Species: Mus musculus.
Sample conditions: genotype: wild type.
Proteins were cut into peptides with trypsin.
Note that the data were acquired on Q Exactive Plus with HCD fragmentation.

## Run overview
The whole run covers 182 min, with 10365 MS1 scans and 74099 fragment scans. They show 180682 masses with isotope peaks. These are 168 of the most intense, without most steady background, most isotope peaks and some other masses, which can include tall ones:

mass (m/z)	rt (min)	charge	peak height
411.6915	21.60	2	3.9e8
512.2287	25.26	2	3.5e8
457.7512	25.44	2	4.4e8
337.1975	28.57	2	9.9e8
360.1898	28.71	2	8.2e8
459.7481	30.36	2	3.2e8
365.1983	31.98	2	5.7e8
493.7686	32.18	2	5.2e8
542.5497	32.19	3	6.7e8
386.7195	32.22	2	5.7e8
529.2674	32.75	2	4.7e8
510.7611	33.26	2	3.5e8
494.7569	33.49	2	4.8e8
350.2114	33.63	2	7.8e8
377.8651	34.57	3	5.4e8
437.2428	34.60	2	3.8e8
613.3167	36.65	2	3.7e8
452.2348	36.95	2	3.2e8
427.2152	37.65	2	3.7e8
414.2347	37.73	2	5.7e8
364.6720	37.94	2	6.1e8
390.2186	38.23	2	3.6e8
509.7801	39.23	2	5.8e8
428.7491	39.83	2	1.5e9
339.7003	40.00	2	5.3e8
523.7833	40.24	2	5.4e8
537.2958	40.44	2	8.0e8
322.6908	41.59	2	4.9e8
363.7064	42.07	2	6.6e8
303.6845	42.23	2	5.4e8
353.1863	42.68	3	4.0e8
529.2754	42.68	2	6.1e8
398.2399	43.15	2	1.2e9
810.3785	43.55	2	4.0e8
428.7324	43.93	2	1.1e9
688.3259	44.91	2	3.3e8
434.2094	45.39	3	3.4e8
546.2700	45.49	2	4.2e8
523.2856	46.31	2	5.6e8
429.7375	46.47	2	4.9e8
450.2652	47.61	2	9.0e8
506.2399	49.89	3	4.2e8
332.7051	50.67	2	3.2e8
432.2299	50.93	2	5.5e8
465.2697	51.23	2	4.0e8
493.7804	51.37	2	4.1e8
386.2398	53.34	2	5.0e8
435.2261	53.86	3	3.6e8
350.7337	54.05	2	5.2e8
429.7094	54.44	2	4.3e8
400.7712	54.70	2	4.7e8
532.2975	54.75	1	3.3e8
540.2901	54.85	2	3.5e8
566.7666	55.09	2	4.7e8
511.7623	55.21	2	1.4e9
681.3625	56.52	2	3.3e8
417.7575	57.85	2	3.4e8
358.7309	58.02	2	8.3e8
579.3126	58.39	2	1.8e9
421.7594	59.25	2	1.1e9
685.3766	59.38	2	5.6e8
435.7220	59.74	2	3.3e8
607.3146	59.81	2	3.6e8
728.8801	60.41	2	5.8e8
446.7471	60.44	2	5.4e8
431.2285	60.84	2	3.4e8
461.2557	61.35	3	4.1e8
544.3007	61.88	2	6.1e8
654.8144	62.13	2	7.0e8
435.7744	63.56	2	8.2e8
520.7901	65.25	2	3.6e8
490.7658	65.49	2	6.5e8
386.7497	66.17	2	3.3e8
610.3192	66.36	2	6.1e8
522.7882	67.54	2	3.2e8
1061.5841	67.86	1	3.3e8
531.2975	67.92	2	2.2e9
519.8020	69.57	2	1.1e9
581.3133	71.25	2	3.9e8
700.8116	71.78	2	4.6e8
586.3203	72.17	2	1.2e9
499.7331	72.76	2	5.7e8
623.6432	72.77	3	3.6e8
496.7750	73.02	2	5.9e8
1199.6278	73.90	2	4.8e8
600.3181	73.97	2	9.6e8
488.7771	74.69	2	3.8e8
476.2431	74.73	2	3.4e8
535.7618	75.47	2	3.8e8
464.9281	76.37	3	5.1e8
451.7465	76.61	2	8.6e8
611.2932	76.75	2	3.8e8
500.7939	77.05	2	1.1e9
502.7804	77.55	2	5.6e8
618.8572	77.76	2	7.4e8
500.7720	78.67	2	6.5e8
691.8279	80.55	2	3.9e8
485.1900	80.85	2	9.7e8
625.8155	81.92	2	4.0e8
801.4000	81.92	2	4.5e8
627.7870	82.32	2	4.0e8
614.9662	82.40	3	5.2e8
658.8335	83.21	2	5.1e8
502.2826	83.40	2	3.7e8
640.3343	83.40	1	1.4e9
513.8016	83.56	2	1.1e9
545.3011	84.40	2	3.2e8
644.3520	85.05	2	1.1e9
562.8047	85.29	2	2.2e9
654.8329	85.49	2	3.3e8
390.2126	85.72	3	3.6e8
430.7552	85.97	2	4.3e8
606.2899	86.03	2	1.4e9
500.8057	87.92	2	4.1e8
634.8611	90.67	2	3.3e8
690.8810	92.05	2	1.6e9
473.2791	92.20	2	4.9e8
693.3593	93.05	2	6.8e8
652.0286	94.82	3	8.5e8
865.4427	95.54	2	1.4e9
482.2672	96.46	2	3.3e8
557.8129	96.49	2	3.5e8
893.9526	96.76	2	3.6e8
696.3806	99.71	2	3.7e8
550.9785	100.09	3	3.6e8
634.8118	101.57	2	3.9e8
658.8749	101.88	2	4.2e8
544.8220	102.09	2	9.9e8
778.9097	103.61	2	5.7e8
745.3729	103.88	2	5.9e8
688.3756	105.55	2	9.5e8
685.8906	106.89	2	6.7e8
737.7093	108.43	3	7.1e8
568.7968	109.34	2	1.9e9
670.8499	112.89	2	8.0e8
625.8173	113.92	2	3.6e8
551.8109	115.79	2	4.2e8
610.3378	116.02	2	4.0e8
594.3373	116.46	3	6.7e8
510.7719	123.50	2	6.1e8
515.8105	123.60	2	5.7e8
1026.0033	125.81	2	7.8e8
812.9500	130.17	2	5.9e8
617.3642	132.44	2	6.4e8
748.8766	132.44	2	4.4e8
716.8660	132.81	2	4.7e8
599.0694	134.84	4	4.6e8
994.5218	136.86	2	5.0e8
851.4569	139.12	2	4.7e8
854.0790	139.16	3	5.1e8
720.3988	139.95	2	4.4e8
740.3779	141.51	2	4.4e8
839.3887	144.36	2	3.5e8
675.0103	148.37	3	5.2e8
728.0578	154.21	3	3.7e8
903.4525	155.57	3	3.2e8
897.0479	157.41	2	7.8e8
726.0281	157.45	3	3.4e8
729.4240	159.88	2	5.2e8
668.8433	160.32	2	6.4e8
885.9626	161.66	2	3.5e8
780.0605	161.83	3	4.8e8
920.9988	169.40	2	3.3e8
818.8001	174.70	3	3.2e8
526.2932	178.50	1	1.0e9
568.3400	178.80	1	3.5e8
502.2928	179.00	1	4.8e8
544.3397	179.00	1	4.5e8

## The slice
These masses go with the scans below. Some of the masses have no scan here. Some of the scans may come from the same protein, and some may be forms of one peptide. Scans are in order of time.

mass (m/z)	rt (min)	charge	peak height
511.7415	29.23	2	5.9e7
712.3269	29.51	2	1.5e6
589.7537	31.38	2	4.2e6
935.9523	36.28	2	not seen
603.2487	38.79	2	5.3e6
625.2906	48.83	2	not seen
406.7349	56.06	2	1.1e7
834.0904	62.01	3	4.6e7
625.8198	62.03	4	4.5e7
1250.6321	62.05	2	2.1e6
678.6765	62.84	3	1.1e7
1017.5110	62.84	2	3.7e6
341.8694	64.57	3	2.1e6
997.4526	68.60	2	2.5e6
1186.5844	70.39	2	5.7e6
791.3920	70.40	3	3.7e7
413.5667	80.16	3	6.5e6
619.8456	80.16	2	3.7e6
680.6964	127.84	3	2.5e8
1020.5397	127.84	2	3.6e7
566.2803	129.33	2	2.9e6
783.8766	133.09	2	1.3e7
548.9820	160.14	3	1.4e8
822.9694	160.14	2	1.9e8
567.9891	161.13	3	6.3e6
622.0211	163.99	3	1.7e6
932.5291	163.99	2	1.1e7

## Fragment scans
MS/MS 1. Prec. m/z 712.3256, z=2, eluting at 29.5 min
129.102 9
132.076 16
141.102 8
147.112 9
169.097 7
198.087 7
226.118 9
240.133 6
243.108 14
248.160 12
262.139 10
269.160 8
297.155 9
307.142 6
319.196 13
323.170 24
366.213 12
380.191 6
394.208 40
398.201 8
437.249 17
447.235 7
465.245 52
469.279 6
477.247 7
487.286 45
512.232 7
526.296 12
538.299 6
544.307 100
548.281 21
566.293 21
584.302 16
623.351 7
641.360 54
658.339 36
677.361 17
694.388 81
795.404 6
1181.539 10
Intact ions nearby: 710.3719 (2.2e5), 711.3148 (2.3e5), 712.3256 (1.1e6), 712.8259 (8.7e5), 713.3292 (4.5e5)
Putative IDs:
  (cam)-GQEEQHPGLEDK (confidence 40%)
Source protein: Reticulon-1 (Rtn1, Q8K0T0), if the peptide is right
Peak identities: 147.112 (y1), 262.139 (y2), 658.339 (y6), 795.404 (y7), 398.201 (y7++), 1181.539 (y10), 243.108 (b2), 129.102 (y1-H2O)

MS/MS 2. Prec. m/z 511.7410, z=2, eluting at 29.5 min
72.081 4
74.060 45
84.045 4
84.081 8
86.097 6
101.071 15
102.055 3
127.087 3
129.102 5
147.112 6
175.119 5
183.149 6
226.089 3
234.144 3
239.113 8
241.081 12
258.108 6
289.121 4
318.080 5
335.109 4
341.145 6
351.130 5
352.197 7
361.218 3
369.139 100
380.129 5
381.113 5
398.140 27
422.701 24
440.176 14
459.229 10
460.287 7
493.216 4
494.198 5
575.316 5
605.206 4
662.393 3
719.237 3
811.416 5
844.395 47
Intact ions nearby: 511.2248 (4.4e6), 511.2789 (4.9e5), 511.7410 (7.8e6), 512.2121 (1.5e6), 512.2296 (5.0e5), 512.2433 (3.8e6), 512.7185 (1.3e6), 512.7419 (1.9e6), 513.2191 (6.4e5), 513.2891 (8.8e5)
Putative IDs: no confident match

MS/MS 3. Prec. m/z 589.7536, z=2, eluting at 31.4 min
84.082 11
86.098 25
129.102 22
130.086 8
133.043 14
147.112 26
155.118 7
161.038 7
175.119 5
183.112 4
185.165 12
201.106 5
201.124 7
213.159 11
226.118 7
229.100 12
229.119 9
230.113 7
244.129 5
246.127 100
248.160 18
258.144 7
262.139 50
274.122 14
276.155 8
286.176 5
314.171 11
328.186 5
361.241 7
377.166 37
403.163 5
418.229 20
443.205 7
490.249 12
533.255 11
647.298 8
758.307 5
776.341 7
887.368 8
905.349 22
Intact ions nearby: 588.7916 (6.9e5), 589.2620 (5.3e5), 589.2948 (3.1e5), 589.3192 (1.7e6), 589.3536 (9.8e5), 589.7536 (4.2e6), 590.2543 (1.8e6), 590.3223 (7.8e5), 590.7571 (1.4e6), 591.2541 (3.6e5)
Putative IDs:
  C(cam)LEENN(deam)GVDK (confidence 85%)
  C(cam)IEENN(deam)GVDK (confidence 15%)
Mass alone cannot separate the I and L versions.
Source protein: Excitatory amino acid transporter 1 (Slc1a3, P56564) (or a close relative)
Peak identities (top candidate): 147.112 (y1), 262.139 (y2), 418.229 (y4), 533.255 (y5), 647.298 (y6), 776.341 (y7), 274.122 (b2), 403.163 (b3), 129.102 (y1-H2O), 130.086 (y1-NH3), 244.129 (y2-H2O), 887.368 (y8-H2O), 133.043 (a1), 246.127 (a2), 86.098 (Imm-L/I)

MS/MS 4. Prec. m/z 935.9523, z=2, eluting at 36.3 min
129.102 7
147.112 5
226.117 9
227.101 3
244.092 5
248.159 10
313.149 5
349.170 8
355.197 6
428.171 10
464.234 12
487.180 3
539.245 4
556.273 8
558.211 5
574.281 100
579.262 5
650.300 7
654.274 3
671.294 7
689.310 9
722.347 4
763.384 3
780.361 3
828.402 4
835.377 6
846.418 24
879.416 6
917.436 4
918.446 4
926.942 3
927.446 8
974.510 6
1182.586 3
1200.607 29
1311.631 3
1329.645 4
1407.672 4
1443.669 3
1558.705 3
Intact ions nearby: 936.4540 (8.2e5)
Putative IDs:
  IAQDNEPEKPVADSETK (confidence 99%)
Source protein: Excitatory amino acid transporter 1 (Slc1a3, P56564)
Peak identities: 147.112 (y1), 248.159 (y2), 464.234 (y4), 579.262 (y5), 650.300 (y6), 846.418 (y8), 974.510 (y9), 1200.607 (y11), 1329.645 (y12), 1443.669 (y13), 722.347 (y13++), 1558.705 (y14), 879.416 (y16++), 671.294 (b6), 1407.672 (b13), 129.102 (y1-H2O), 828.402 (y8-H2O), 1182.586 (y11-H2O), 1311.631 (y12-H2O), 835.377 (y15-NH3++), 654.274 (b6-NH3), 926.942 (prec-H2O++), 927.446 (prec-NH3++), 227.101 (int. EP), 244.092 (int. QD), 355.197 (int. PEK), 487.180 (int. QDNE)

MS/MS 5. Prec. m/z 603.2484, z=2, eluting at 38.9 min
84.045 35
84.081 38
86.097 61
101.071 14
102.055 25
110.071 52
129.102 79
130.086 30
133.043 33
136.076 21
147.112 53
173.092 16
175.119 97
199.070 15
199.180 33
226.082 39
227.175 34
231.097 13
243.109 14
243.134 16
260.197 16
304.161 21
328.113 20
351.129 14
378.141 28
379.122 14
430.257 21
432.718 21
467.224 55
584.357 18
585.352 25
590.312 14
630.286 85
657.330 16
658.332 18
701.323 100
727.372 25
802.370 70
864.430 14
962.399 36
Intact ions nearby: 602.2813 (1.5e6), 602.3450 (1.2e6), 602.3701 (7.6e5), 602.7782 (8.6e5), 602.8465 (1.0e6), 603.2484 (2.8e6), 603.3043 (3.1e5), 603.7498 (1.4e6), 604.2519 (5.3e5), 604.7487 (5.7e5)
Putative IDs:
  ENC(cam)TAYYER (confidence 99%)
Source protein: Catechol O-methyltransferase domain-containing protein 1 (Comtd1, Q8BIG7)
Peak identities: 175.119 (y1), 304.161 (y2), 467.224 (y3), 630.286 (y4), 701.323 (y5), 802.370 (y6), 962.399 (y7), 226.082 (b2-H2O), 102.055 (a1), 173.092 (int. TA), 84.045 (Imm-E-H2O), 133.043 (Imm-C(cam)), 136.076 (Imm-Y)

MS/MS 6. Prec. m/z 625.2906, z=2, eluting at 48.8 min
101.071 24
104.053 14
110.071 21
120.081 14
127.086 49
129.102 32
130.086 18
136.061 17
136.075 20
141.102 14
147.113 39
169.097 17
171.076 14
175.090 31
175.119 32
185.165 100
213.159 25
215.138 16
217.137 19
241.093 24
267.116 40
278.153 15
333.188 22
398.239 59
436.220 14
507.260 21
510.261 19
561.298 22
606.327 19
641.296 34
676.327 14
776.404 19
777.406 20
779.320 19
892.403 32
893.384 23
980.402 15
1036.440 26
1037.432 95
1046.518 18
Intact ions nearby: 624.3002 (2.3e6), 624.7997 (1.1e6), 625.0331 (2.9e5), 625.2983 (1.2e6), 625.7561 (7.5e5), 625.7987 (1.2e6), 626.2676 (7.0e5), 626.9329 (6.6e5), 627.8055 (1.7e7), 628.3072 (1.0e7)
Putative IDs:
  GNSVIEENEMK (confidence 85%)
Source protein: Excitatory amino acid transporter 1 (Slc1a3, P56564)
Peak identities: 147.113 (y1), 278.153 (y2), 779.320 (y6), 892.403 (y7), 129.102 (y1-H2O), 130.086 (y1-NH3), 241.093 (b3-H2O), 104.053 (Imm-M)

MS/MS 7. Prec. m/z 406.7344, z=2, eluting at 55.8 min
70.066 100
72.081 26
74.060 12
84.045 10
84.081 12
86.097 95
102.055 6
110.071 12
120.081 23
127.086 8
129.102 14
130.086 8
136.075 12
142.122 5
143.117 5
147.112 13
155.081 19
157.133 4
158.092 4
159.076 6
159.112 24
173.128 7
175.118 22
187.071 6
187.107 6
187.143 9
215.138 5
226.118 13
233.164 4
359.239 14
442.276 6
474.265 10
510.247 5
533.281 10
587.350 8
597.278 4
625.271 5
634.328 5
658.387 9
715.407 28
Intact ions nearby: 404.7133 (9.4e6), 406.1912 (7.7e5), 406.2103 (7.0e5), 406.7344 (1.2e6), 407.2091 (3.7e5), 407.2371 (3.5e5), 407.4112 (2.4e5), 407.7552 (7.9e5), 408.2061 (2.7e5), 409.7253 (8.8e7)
Putative IDs:
  PGALDAIR (confidence 75%)
  PGALDALR (confidence 20%)
Mass alone cannot separate the I and L versions.
Source protein: Reticulon-1 (Rtn1, Q8K0T0) (or a close relative)
Peak identities (top candidate): 175.118 (y1), 359.239 (y3), 474.265 (y4), 587.350 (y5), 658.387 (y6), 715.407 (y7), 155.081 (b2), 226.118 (b3), 158.092 (y1-NH3), 127.086 (a2), 159.076 (int. DA-CO), 187.071 (int. DA), 70.066 (Imm-P), 86.097 (Imm-L/I)

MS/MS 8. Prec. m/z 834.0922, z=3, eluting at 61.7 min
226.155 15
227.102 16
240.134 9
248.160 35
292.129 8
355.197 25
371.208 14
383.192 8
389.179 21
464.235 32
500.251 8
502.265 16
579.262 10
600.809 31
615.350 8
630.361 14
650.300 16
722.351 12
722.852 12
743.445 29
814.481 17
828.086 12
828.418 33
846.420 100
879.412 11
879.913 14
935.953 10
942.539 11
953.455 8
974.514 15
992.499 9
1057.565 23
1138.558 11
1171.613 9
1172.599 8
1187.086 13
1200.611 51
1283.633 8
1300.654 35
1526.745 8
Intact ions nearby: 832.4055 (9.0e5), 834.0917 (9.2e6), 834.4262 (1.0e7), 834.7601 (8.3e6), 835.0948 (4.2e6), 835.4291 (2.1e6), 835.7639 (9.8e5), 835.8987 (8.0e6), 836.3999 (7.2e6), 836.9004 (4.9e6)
Against scan 4, the neutral mass is about 629.36 Da heavier. Shared peaks include that scan's y4, y5, y6, y8, y9, y11, y13++ and y16++. Moved by the same mass: that scan's b6 to 1300.654 (b11 here).
Putative IDs:
  KPYQLIAQDNEPEKPVADSETK (confidence 99%)
Source protein: Excitatory amino acid transporter 1 (Slc1a3, P56564)
Peak identities: 248.160 (y2), 464.235 (y4), 579.262 (y5), 650.300 (y6), 846.420 (y8), 974.514 (y9), 1200.611 (y11), 600.809 (y11++), 722.351 (y13++), 879.412 (y16++), 935.953 (y17++), 992.499 (y18++), 226.155 (b2), 630.361 (b5), 743.445 (b6), 814.481 (b7), 942.539 (b8), 1057.565 (b9), 1171.613 (b10), 1300.654 (b11), 1526.745 (b13), 371.208 (b3-H2O), 500.251 (b4-NH3), 1283.633 (b11-NH3), 828.086 (prec-H2O+++), 828.418 (prec-NH3+++), 227.102 (int. EP), 292.129 (int. YQ), 355.197 (int. PEK), 383.192 (int. PVAD), 389.179 (int. PYQ), 502.265 (int. PYQL), 615.350 (int. PYQLI), 722.852 (y13++ M+1), 879.913 (y16++ M+1)

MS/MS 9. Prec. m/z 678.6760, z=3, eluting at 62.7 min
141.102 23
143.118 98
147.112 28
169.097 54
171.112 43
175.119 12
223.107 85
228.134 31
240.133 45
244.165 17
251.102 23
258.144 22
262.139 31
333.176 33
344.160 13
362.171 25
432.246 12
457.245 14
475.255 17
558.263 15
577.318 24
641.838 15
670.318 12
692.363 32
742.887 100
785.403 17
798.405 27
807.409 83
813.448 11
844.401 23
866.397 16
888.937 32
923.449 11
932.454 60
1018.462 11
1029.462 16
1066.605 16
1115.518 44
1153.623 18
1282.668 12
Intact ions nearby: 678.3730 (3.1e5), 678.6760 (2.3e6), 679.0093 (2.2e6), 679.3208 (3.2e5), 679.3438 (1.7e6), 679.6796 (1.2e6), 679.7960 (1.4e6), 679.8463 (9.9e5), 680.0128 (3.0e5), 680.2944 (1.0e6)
Putative IDs:
  GLSYETTESPRPVGQVADK (confidence 99%)
Source protein: Reticulon-1 (Rtn1, Q8K0T0)
Peak identities: 147.112 (y1), 262.139 (y2), 333.176 (y3), 432.246 (y4), 813.448 (y8), 1066.605 (y10), 1153.623 (y11), 577.318 (y11++), 1282.668 (y12), 641.838 (y12++), 692.363 (y13++), 742.887 (y14++), 807.409 (y15++), 888.937 (y16++), 932.454 (y17++), 171.112 (b2), 258.144 (b3), 798.405 (y15-H2O++), 923.449 (y17-H2O++), 240.133 (b3-H2O), 143.118 (a2), 223.107 (int. SY-CO), 228.134 (int. QV), 251.102 (int. SY)

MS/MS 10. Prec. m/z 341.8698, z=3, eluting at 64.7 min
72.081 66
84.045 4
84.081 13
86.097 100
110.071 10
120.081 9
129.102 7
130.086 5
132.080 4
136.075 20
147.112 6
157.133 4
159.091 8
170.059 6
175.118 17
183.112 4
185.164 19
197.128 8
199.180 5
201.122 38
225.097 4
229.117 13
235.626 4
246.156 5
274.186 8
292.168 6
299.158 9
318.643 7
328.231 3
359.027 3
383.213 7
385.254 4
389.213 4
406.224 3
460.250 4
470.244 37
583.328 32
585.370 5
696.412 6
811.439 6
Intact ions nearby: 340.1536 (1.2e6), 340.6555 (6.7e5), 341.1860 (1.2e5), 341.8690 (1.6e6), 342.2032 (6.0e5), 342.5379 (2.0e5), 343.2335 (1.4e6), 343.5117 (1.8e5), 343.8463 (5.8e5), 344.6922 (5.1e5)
Putative IDs:
  VLDIISHAR (confidence 99%)
Source protein: Large ribosomal subunit protein mL37 (Mrpl37, Q921S7)
Peak identities: 175.118 (y1), 246.156 (y2), 383.213 (y3), 470.244 (y4), 235.626 (y4++), 583.328 (y5), 292.168 (y5++), 696.412 (y6), 811.439 (y7), 406.224 (y7++), 185.164 (a2), 183.112 (int. IS-H2O), 201.122 (int. IS), 225.097 (int. SH), 229.117 (int. LD), 72.081 (Imm-V), 86.097 (Imm-L/I), 110.071 (Imm-H)

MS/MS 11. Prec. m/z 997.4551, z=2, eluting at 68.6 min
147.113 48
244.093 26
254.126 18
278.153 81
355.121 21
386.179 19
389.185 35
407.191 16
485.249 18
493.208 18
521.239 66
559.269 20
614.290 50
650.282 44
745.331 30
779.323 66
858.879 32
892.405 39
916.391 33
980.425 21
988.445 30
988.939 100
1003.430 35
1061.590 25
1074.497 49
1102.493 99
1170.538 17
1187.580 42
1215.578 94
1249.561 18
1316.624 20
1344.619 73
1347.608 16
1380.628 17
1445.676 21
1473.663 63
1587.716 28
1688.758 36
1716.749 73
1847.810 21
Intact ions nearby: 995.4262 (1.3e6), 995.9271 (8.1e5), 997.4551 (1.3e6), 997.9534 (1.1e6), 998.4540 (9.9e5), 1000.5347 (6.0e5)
Against scan 6, this peptide measures about 744.33 Da heavier. Shared peaks include that scan's y1, y2, y6 and y7.
Putative IDs:
  NRDVEMGNSVIEENEMK (confidence 99%)
Source protein: Excitatory amino acid transporter 1 (Slc1a3, P56564)
Peak identities: 147.113 (y1), 278.153 (y2), 407.191 (y3), 521.239 (y4), 650.282 (y5), 779.323 (y6), 892.405 (y7), 386.179 (b3), 485.249 (b4), 614.290 (b5), 745.331 (b6), 916.391 (b8), 1003.430 (b9), 1102.493 (b10), 1215.578 (b11), 1344.619 (b12), 1473.663 (b13), 1587.716 (b14), 1716.749 (b15), 858.879 (b15++), 389.185 (y3-H2O), 254.126 (b2-NH3), 493.208 (b9-H2O++), 1074.497 (a10), 1187.580 (a11), 1316.624 (a12), 1445.676 (a13), 1688.758 (a15), 988.445 (prec-H2O++), 988.939 (prec-NH3++), 244.093 (int. EN)

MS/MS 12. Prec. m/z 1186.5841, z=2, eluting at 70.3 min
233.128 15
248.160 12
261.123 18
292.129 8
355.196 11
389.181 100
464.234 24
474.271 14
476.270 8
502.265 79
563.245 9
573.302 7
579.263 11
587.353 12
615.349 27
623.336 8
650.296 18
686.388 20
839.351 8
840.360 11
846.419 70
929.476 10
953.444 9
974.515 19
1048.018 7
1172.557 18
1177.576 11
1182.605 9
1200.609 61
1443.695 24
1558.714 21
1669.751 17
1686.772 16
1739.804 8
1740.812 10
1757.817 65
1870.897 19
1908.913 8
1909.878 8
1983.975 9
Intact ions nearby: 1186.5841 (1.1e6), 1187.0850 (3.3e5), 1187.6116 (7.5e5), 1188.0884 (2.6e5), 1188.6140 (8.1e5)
Compared with scan 8, this peptide measures about 128.10 Da lighter. Recurring here: that scan's y2, y4, y5, y6, y8, y9 and y11. Shifted by that mass: that scan's b5 to 502.265 (b4 here), b6 to 615.349 (b5 here), b7 to 686.388 (b6 here), b9 to 929.476 (b8 here), b11 to 1172.557 (b10 here).
Putative IDs:
  PYQLIAQDNEPEKPVADSETK (confidence 99%)
Source protein: Excitatory amino acid transporter 1 (Slc1a3, P56564)
Peak identities: 248.160 (y2), 464.234 (y4), 579.263 (y5), 650.296 (y6), 846.419 (y8), 974.515 (y9), 1200.609 (y11), 1443.695 (y13), 1558.714 (y14), 1686.772 (y15), 1757.817 (y16), 1870.897 (y17), 1983.975 (y18), 261.123 (b2), 389.181 (b3), 502.265 (b4), 615.349 (b5), 686.388 (b6), 929.476 (b8), 1172.557 (b10), 1908.913 (b17), 1182.605 (y11-H2O), 1669.751 (y15-NH3), 1739.804 (y16-H2O), 1048.018 (y19-NH3++), 233.128 (a2), 474.271 (a4), 587.353 (a5), 1177.576 (prec-H2O++), 292.129 (int. YQ), 355.196 (int. PEK), 1740.812 (y16-H2O M+1)

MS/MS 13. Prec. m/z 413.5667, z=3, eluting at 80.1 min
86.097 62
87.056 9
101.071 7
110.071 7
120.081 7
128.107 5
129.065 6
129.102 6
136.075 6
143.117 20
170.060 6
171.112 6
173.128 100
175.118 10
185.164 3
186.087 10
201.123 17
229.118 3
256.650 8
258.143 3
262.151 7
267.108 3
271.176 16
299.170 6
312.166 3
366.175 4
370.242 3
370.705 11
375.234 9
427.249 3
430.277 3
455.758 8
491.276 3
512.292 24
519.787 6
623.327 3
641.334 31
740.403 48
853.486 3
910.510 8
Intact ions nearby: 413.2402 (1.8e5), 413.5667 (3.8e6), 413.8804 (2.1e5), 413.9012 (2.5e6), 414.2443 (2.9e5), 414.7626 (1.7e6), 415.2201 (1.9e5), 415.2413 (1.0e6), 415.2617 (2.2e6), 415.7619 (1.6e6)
Putative IDs:
  SLGAGIVEHLSR (confidence 99%)
Source protein: Excitatory amino acid transporter 1 (Slc1a3, P56564)
Peak identities: 175.118 (y1), 262.151 (y2), 375.234 (y3), 512.292 (y4), 256.650 (y4++), 641.334 (y5), 740.403 (y6), 370.705 (y6++), 853.486 (y7), 427.249 (y7++), 910.510 (y8), 455.758 (y8++), 491.276 (y9++), 519.787 (y10++), 201.123 (b2), 258.143 (b3), 623.327 (y5-H2O), 312.166 (y5-H2O++), 173.128 (a2), 101.071 (int. GA-CO), 129.065 (int. GA), 143.117 (int. LG-CO), 171.112 (int. LG), 186.087 (int. GAG), 229.118 (int. VE), 267.108 (int. EH), 299.170 (int. LGAG), 366.175 (int. VEH), 86.097 (Imm-L/I), 110.071 (Imm-H)

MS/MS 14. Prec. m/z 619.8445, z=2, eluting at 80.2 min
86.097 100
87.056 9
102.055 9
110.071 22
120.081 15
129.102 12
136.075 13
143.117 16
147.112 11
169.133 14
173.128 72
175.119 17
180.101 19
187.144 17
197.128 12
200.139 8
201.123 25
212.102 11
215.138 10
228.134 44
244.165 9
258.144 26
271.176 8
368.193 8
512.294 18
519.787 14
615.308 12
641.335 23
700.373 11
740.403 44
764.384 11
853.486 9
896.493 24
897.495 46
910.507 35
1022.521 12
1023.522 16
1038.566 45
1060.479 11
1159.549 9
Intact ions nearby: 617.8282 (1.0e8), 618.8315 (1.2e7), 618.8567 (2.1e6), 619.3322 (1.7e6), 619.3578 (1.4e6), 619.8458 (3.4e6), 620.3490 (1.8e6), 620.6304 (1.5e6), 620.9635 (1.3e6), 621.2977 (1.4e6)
Same neutral mass as scan 13, at another charge and at about the same time. Recurring here: that scan's b3, y1, y4, y5, y6, y7, y8 and y10++.
Putative IDs:
  SLGAGIVEHLSR (confidence 99%)
Source protein: Excitatory amino acid transporter 1 (Slc1a3, P56564)
Peak identities: 175.119 (y1), 512.294 (y4), 641.335 (y5), 740.403 (y6), 853.486 (y7), 910.507 (y8), 1038.566 (y10), 519.787 (y10++), 201.123 (b2), 258.144 (b3), 368.193 (b5-H2O), 173.128 (a2), 86.097 (Imm-L/I), 102.055 (Imm-E), 110.071 (Imm-H)

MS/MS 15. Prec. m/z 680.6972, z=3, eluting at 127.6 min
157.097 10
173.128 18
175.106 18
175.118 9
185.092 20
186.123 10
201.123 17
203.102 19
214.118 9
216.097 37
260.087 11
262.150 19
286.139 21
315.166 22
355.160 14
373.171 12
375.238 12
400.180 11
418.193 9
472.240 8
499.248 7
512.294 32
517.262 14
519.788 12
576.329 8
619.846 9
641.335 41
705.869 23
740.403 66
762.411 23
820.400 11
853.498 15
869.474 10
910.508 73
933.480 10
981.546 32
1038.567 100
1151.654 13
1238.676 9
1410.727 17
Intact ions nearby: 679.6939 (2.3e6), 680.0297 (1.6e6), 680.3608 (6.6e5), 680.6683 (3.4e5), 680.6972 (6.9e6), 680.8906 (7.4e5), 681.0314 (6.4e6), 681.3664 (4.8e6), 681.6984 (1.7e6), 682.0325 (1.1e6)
Compared with scan 13, the neutral mass is about 801.39 Da heavier. Shared peaks include scan 13's y1, y2, y3, y4, y5, y6, y8 and y10++.
Putative IDs:
  TTTNVLGDSLGAGIVEHLSR (confidence 99%)
Source protein: Excitatory amino acid transporter 1 (Slc1a3, P56564)
Peak identities: 175.118 (y1), 262.150 (y2), 375.238 (y3), 512.294 (y4), 641.335 (y5), 740.403 (y6), 910.508 (y8), 981.546 (y9), 1038.567 (y10), 519.788 (y10++), 1151.654 (y11), 576.329 (y11++), 1238.676 (y12), 619.846 (y12++), 1410.727 (y14), 705.869 (y14++), 762.411 (y15++), 203.102 (b2), 418.193 (b4), 517.262 (b5), 933.480 (b19++), 185.092 (b2-H2O), 286.139 (b3-H2O), 400.180 (b4-H2O), 499.248 (b5-H2O), 175.106 (a2), 173.128 (int. SL-CO), 186.123 (int. NV-CO), 201.123 (int. SL), 214.118 (int. NV), 216.097 (int. TN), 260.087 (int. GDS), 315.166 (int. TNV), 373.171 (int. LGDS)

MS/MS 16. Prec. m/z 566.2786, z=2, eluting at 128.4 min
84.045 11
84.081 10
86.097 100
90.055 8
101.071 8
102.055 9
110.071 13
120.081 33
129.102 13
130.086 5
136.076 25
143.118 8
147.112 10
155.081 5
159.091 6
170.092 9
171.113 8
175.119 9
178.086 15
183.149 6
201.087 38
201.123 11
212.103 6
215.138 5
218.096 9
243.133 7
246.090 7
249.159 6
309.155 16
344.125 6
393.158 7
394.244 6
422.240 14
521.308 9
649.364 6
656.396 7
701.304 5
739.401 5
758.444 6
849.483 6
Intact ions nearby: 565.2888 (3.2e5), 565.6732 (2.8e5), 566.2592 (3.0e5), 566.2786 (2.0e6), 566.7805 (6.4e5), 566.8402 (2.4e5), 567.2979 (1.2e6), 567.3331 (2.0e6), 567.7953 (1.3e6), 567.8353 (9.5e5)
Putative IDs:
  NMFPPNLVEA (confidence 45%)
Source protein: Excitatory amino acid transporter 1 (Slc1a3, P56564) (or a close relative), if the peptide is right
Peak identities: 90.055 (y1), 739.401 (y7), 246.090 (b2), 393.158 (b3), 701.304 (b6), 201.087 (y2-H2O), 218.096 (a2), 212.103 (int. PN), 309.155 (int. PPN), 422.240 (int. PPNL), 521.308 (int. PPNLV), 84.045 (Imm-E-H2O), 86.097 (Imm-L/I), 102.055 (Imm-E), 120.081 (Imm-F)

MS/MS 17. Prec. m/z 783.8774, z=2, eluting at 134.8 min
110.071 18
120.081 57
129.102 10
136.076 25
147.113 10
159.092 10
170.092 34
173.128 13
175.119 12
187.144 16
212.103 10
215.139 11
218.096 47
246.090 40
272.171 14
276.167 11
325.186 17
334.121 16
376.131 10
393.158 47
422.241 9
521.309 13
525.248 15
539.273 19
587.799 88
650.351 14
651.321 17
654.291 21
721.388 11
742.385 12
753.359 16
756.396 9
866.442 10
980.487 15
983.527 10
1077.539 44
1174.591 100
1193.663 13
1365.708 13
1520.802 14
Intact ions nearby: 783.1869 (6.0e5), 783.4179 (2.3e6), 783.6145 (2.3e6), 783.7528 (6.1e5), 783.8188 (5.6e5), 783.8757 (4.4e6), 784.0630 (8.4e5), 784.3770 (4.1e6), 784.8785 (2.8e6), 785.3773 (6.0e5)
Putative IDs:
  NMFPPNLVEAC(cam)FK (confidence 99%)
Source protein: Excitatory amino acid transporter 1 (Slc1a3, P56564) (or a close relative)
Peak identities: 147.113 (y1), 525.248 (y4), 654.291 (y5), 753.359 (y6), 866.442 (y7), 980.487 (y8), 1077.539 (y9), 539.273 (y9++), 1174.591 (y10), 587.799 (y10++), 246.090 (b2), 393.158 (b3), 129.102 (y1-H2O), 376.131 (b3-NH3), 218.096 (a2), 212.103 (int. PN), 325.186 (int. PNL), 422.241 (int. PPNL), 521.309 (int. PPNLV), 650.351 (int. PPNLVE), 120.081 (Imm-F)

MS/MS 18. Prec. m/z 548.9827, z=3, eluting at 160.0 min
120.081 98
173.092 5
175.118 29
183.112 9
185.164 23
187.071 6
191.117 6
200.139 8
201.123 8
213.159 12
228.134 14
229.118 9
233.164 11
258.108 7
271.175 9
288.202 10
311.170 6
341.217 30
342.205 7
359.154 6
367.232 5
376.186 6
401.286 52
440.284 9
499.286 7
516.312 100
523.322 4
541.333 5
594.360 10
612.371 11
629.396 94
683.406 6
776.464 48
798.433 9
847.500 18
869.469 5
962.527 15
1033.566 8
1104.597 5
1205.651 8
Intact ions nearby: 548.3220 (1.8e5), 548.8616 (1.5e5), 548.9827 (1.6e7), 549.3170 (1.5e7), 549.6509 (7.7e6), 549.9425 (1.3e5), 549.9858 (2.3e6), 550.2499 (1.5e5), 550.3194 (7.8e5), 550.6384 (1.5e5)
Putative IDs:
  IVQVTAADAFLDLIR (confidence 99%)
Source protein: Excitatory amino acid transporter 1 (Slc1a3, P56564)
Peak identities: 175.118 (y1), 288.202 (y2), 401.286 (y3), 516.312 (y4), 629.396 (y5), 776.464 (y6), 847.500 (y7), 962.527 (y8), 1033.566 (y9), 1104.597 (y10), 1205.651 (y11), 213.159 (b2), 341.217 (b3), 440.284 (b4), 541.333 (b5), 612.371 (b6), 683.406 (b7), 798.433 (b8), 869.469 (b9), 271.175 (y2-NH3), 499.286 (y4-NH3), 523.322 (b5-H2O), 594.360 (b6-H2O), 185.164 (a2), 173.092 (int. TA), 183.112 (int. VT-H2O), 187.071 (int. AD), 200.139 (int. VQ-CO), 201.123 (int. VT), 228.134 (int. VQ), 229.118 (int. LD), 258.108 (int. AAD), 359.154 (int. TAAD), 376.186 (int. FLD), 120.081 (Imm-F)

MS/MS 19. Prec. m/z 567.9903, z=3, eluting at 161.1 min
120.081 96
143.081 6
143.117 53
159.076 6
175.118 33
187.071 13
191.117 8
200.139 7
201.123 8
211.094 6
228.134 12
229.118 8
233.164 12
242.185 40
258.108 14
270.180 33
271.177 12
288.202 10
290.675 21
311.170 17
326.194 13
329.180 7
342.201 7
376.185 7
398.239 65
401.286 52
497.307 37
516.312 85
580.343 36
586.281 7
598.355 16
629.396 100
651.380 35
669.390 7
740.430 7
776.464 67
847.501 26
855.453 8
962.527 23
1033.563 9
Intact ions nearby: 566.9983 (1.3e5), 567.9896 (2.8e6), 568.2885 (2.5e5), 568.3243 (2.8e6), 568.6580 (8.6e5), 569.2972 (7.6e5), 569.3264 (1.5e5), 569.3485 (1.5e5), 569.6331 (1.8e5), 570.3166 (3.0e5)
Compared with scan 18, this peptide measures about 57.02 Da heavier. The peaks in common include scan 18's y2, y3, y4, y5, y6, y7, y8 and y9. Moved by the same mass: scan 18's b2 to 270.180, b3 to 398.239, b4 to 497.307, b5 to 598.355, b6 to 669.390.
Putative IDs:
  (cam)-IVQVTAADAFLDLIR (confidence 75%)
Source protein: Excitatory amino acid transporter 1 (Slc1a3, P56564), if the peptide is right
Peak identities: 175.118 (y1), 288.202 (y2), 401.286 (y3), 516.312 (y4), 629.396 (y5), 776.464 (y6), 847.501 (y7), 962.527 (y8), 1033.563 (y9), 270.180 (b2), 398.239 (b3), 497.307 (b4), 598.355 (b5), 669.390 (b6), 740.430 (b7), 855.453 (b8), 271.177 (y2-NH3), 580.343 (b5-H2O), 651.380 (b6-H2O), 143.117 (a1), 242.185 (a2), 143.081 (int. AA), 159.076 (int. AD-CO), 187.071 (int. AD), 200.139 (int. VQ-CO), 201.123 (int. VT), 228.134 (int. VQ), 229.118 (int. LD), 258.108 (int. AAD), 311.170 (int. QVT-H2O), 329.180 (int. QVT), 342.201 (int. LDL), 376.185 (int. FLD), 120.081 (Imm-F)

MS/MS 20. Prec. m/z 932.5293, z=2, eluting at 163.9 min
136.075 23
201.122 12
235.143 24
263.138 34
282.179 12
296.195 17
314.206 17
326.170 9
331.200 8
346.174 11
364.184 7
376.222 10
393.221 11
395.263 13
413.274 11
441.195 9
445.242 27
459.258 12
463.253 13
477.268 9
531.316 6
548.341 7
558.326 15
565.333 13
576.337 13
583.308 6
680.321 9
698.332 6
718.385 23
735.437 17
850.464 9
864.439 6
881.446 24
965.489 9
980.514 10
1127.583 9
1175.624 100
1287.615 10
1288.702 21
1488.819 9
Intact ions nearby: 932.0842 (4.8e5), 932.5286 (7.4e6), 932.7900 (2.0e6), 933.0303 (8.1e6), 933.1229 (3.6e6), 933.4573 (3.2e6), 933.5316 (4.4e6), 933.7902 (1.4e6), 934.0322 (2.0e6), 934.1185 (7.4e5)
Putative IDs:
  VYISLLPLDDGLSLAFK (confidence 99%)
Source protein: Catechol O-methyltransferase domain-containing protein 1 (Comtd1, Q8BIG7)
Peak identities: 565.333 (y5), 735.437 (y7), 850.464 (y8), 965.489 (y9), 1175.624 (y11), 1288.702 (y12), 1488.819 (y14), 263.138 (b2), 376.222 (b3), 463.253 (b4), 576.337 (b5), 445.242 (b4-H2O), 558.326 (b5-H2O), 235.143 (a2), 548.341 (a5), 201.122 (int. IS), 296.195 (int. ISL-H2O), 314.206 (int. ISL), 326.170 (int. PLD), 346.174 (int. YIS-H2O), 364.184 (int. YIS), 441.195 (int. PLDD), 477.268 (int. YISL), 136.075 (Imm-Y)
Likely also present: YFAGNLASGGAAGATSLC(cam)FVYPLDFAR (3+), giving 393.221 (y3), 718.385 (y6), 881.446 (y7), 980.514 (y8), 1127.583 (y9), 1287.615 (y10)

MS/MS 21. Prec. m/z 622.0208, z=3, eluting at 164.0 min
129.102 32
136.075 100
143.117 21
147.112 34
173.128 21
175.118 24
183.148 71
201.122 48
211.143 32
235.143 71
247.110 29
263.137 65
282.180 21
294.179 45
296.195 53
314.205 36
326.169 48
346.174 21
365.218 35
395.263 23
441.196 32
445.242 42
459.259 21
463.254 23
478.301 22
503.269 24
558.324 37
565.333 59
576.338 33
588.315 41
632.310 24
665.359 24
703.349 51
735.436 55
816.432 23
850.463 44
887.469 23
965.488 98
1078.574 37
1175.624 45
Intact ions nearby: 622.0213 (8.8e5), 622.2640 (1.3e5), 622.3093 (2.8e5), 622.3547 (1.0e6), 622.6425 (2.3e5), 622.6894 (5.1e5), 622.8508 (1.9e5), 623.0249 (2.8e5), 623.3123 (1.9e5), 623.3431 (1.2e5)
Same neutral mass as scan 20, in a different charge state and at about the same time. Shared peaks include scan 20's b2, b4, b5, y5, y7, y8, y9 and y11.
Putative IDs:
  VYISLLPLDDGLSLAFK (confidence 99%)
Source protein: Catechol O-methyltransferase domain-containing protein 1 (Comtd1, Q8BIG7)
Peak identities: 147.112 (y1), 294.179 (y2), 365.218 (y3), 478.301 (y4), 565.333 (y5), 735.436 (y7), 850.463 (y8), 965.488 (y9), 1078.574 (y10), 1175.624 (y11), 588.315 (y11++), 263.137 (b2), 463.254 (b4), 576.338 (b5), 129.102 (y1-H2O), 445.242 (b4-H2O), 558.324 (b5-H2O), 235.143 (a2), 173.128 (int. IS-CO), 183.148 (int. LP-CO), 201.122 (int. IS), 211.143 (int. LP), 296.195 (int. ISL-H2O), 314.205 (int. ISL), 326.169 (int. PLD), 441.196 (int. PLDD), 136.075 (Imm-Y)

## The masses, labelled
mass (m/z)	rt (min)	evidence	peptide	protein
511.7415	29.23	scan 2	unknown	-
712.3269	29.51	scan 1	(cam)-GQEEQHPGLEDK (only a guess)	Rtn1, if the peptide is right
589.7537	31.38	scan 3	C(cam)LEENN(deam)GVDK	Slc1a3 (or a close relative)
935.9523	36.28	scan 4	IAQDNEPEKPVADSETK	Slc1a3
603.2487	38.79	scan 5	ENC(cam)TAYYER	Comtd1
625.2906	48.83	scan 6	GNSVIEENEMK	Slc1a3
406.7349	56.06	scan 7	PGALDAIR (I or L uncertain)	Rtn1 (or a close relative)
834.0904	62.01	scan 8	KPYQLIAQDNEPEKPVADSETK	Slc1a3
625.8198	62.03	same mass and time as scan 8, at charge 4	KPYQLIAQDNEPEKPVADSETK	Slc1a3
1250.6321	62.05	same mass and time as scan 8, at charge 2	KPYQLIAQDNEPEKPVADSETK	Slc1a3
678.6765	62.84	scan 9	GLSYETTESPRPVGQVADK	Rtn1
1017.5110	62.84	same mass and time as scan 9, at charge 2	GLSYETTESPRPVGQVADK	Rtn1
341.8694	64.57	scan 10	VLDIISHAR	Mrpl37
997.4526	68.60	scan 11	NRDVEMGNSVIEENEMK	Slc1a3
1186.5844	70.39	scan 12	PYQLIAQDNEPEKPVADSETK	Slc1a3
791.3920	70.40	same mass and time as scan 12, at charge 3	PYQLIAQDNEPEKPVADSETK	Slc1a3
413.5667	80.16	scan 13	SLGAGIVEHLSR	Slc1a3
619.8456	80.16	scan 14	SLGAGIVEHLSR	Slc1a3
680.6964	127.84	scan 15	TTTNVLGDSLGAGIVEHLSR	Slc1a3
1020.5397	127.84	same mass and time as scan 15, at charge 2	TTTNVLGDSLGAGIVEHLSR	Slc1a3
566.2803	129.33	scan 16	NMFPPNLVEA (only a guess)	Slc1a3 (or a close relative), if the peptide is right
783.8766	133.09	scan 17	NMFPPNLVEAC(cam)FK	Slc1a3 (or a close relative)
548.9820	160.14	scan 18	IVQVTAADAFLDLIR	Slc1a3
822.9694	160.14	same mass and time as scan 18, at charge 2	IVQVTAADAFLDLIR	Slc1a3
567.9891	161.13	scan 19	(cam)-IVQVTAADAFLDLIR (uncertain)	Slc1a3, if the peptide is right
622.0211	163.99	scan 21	VYISLLPLDDGLSLAFK	Comtd1
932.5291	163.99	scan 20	VYISLLPLDDGLSLAFK	Comtd1

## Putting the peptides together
- Scans 3, 4, 6, 8, 11, 12, 13, 14, 15, 17 and 18: 10 peptides of Excitatory amino acid transporter 1 (Slc1a3, P56564). These scans cover residues 161-188, 375-384, 480-499 and 504-542 of its 543 residues. 2 of the peptides could also come from a close relative. Scans 16 and 19 may belong here too.
- Scans 5, 20 and 21: 2 peptides of Catechol O-methyltransferase domain-containing protein 1 (Comtd1, Q8BIG7). These scans cover residues 189-197 and 245-261 of its 262 residues.
- Scans 7 and 9: 2 peptides of Reticulon-1 (Rtn1, Q8K0T0). These scans cover residues 365-383 and 492-499 of its 780 residues. 1 of the peptides could also come from a close relative. Scan 1 may belong here too.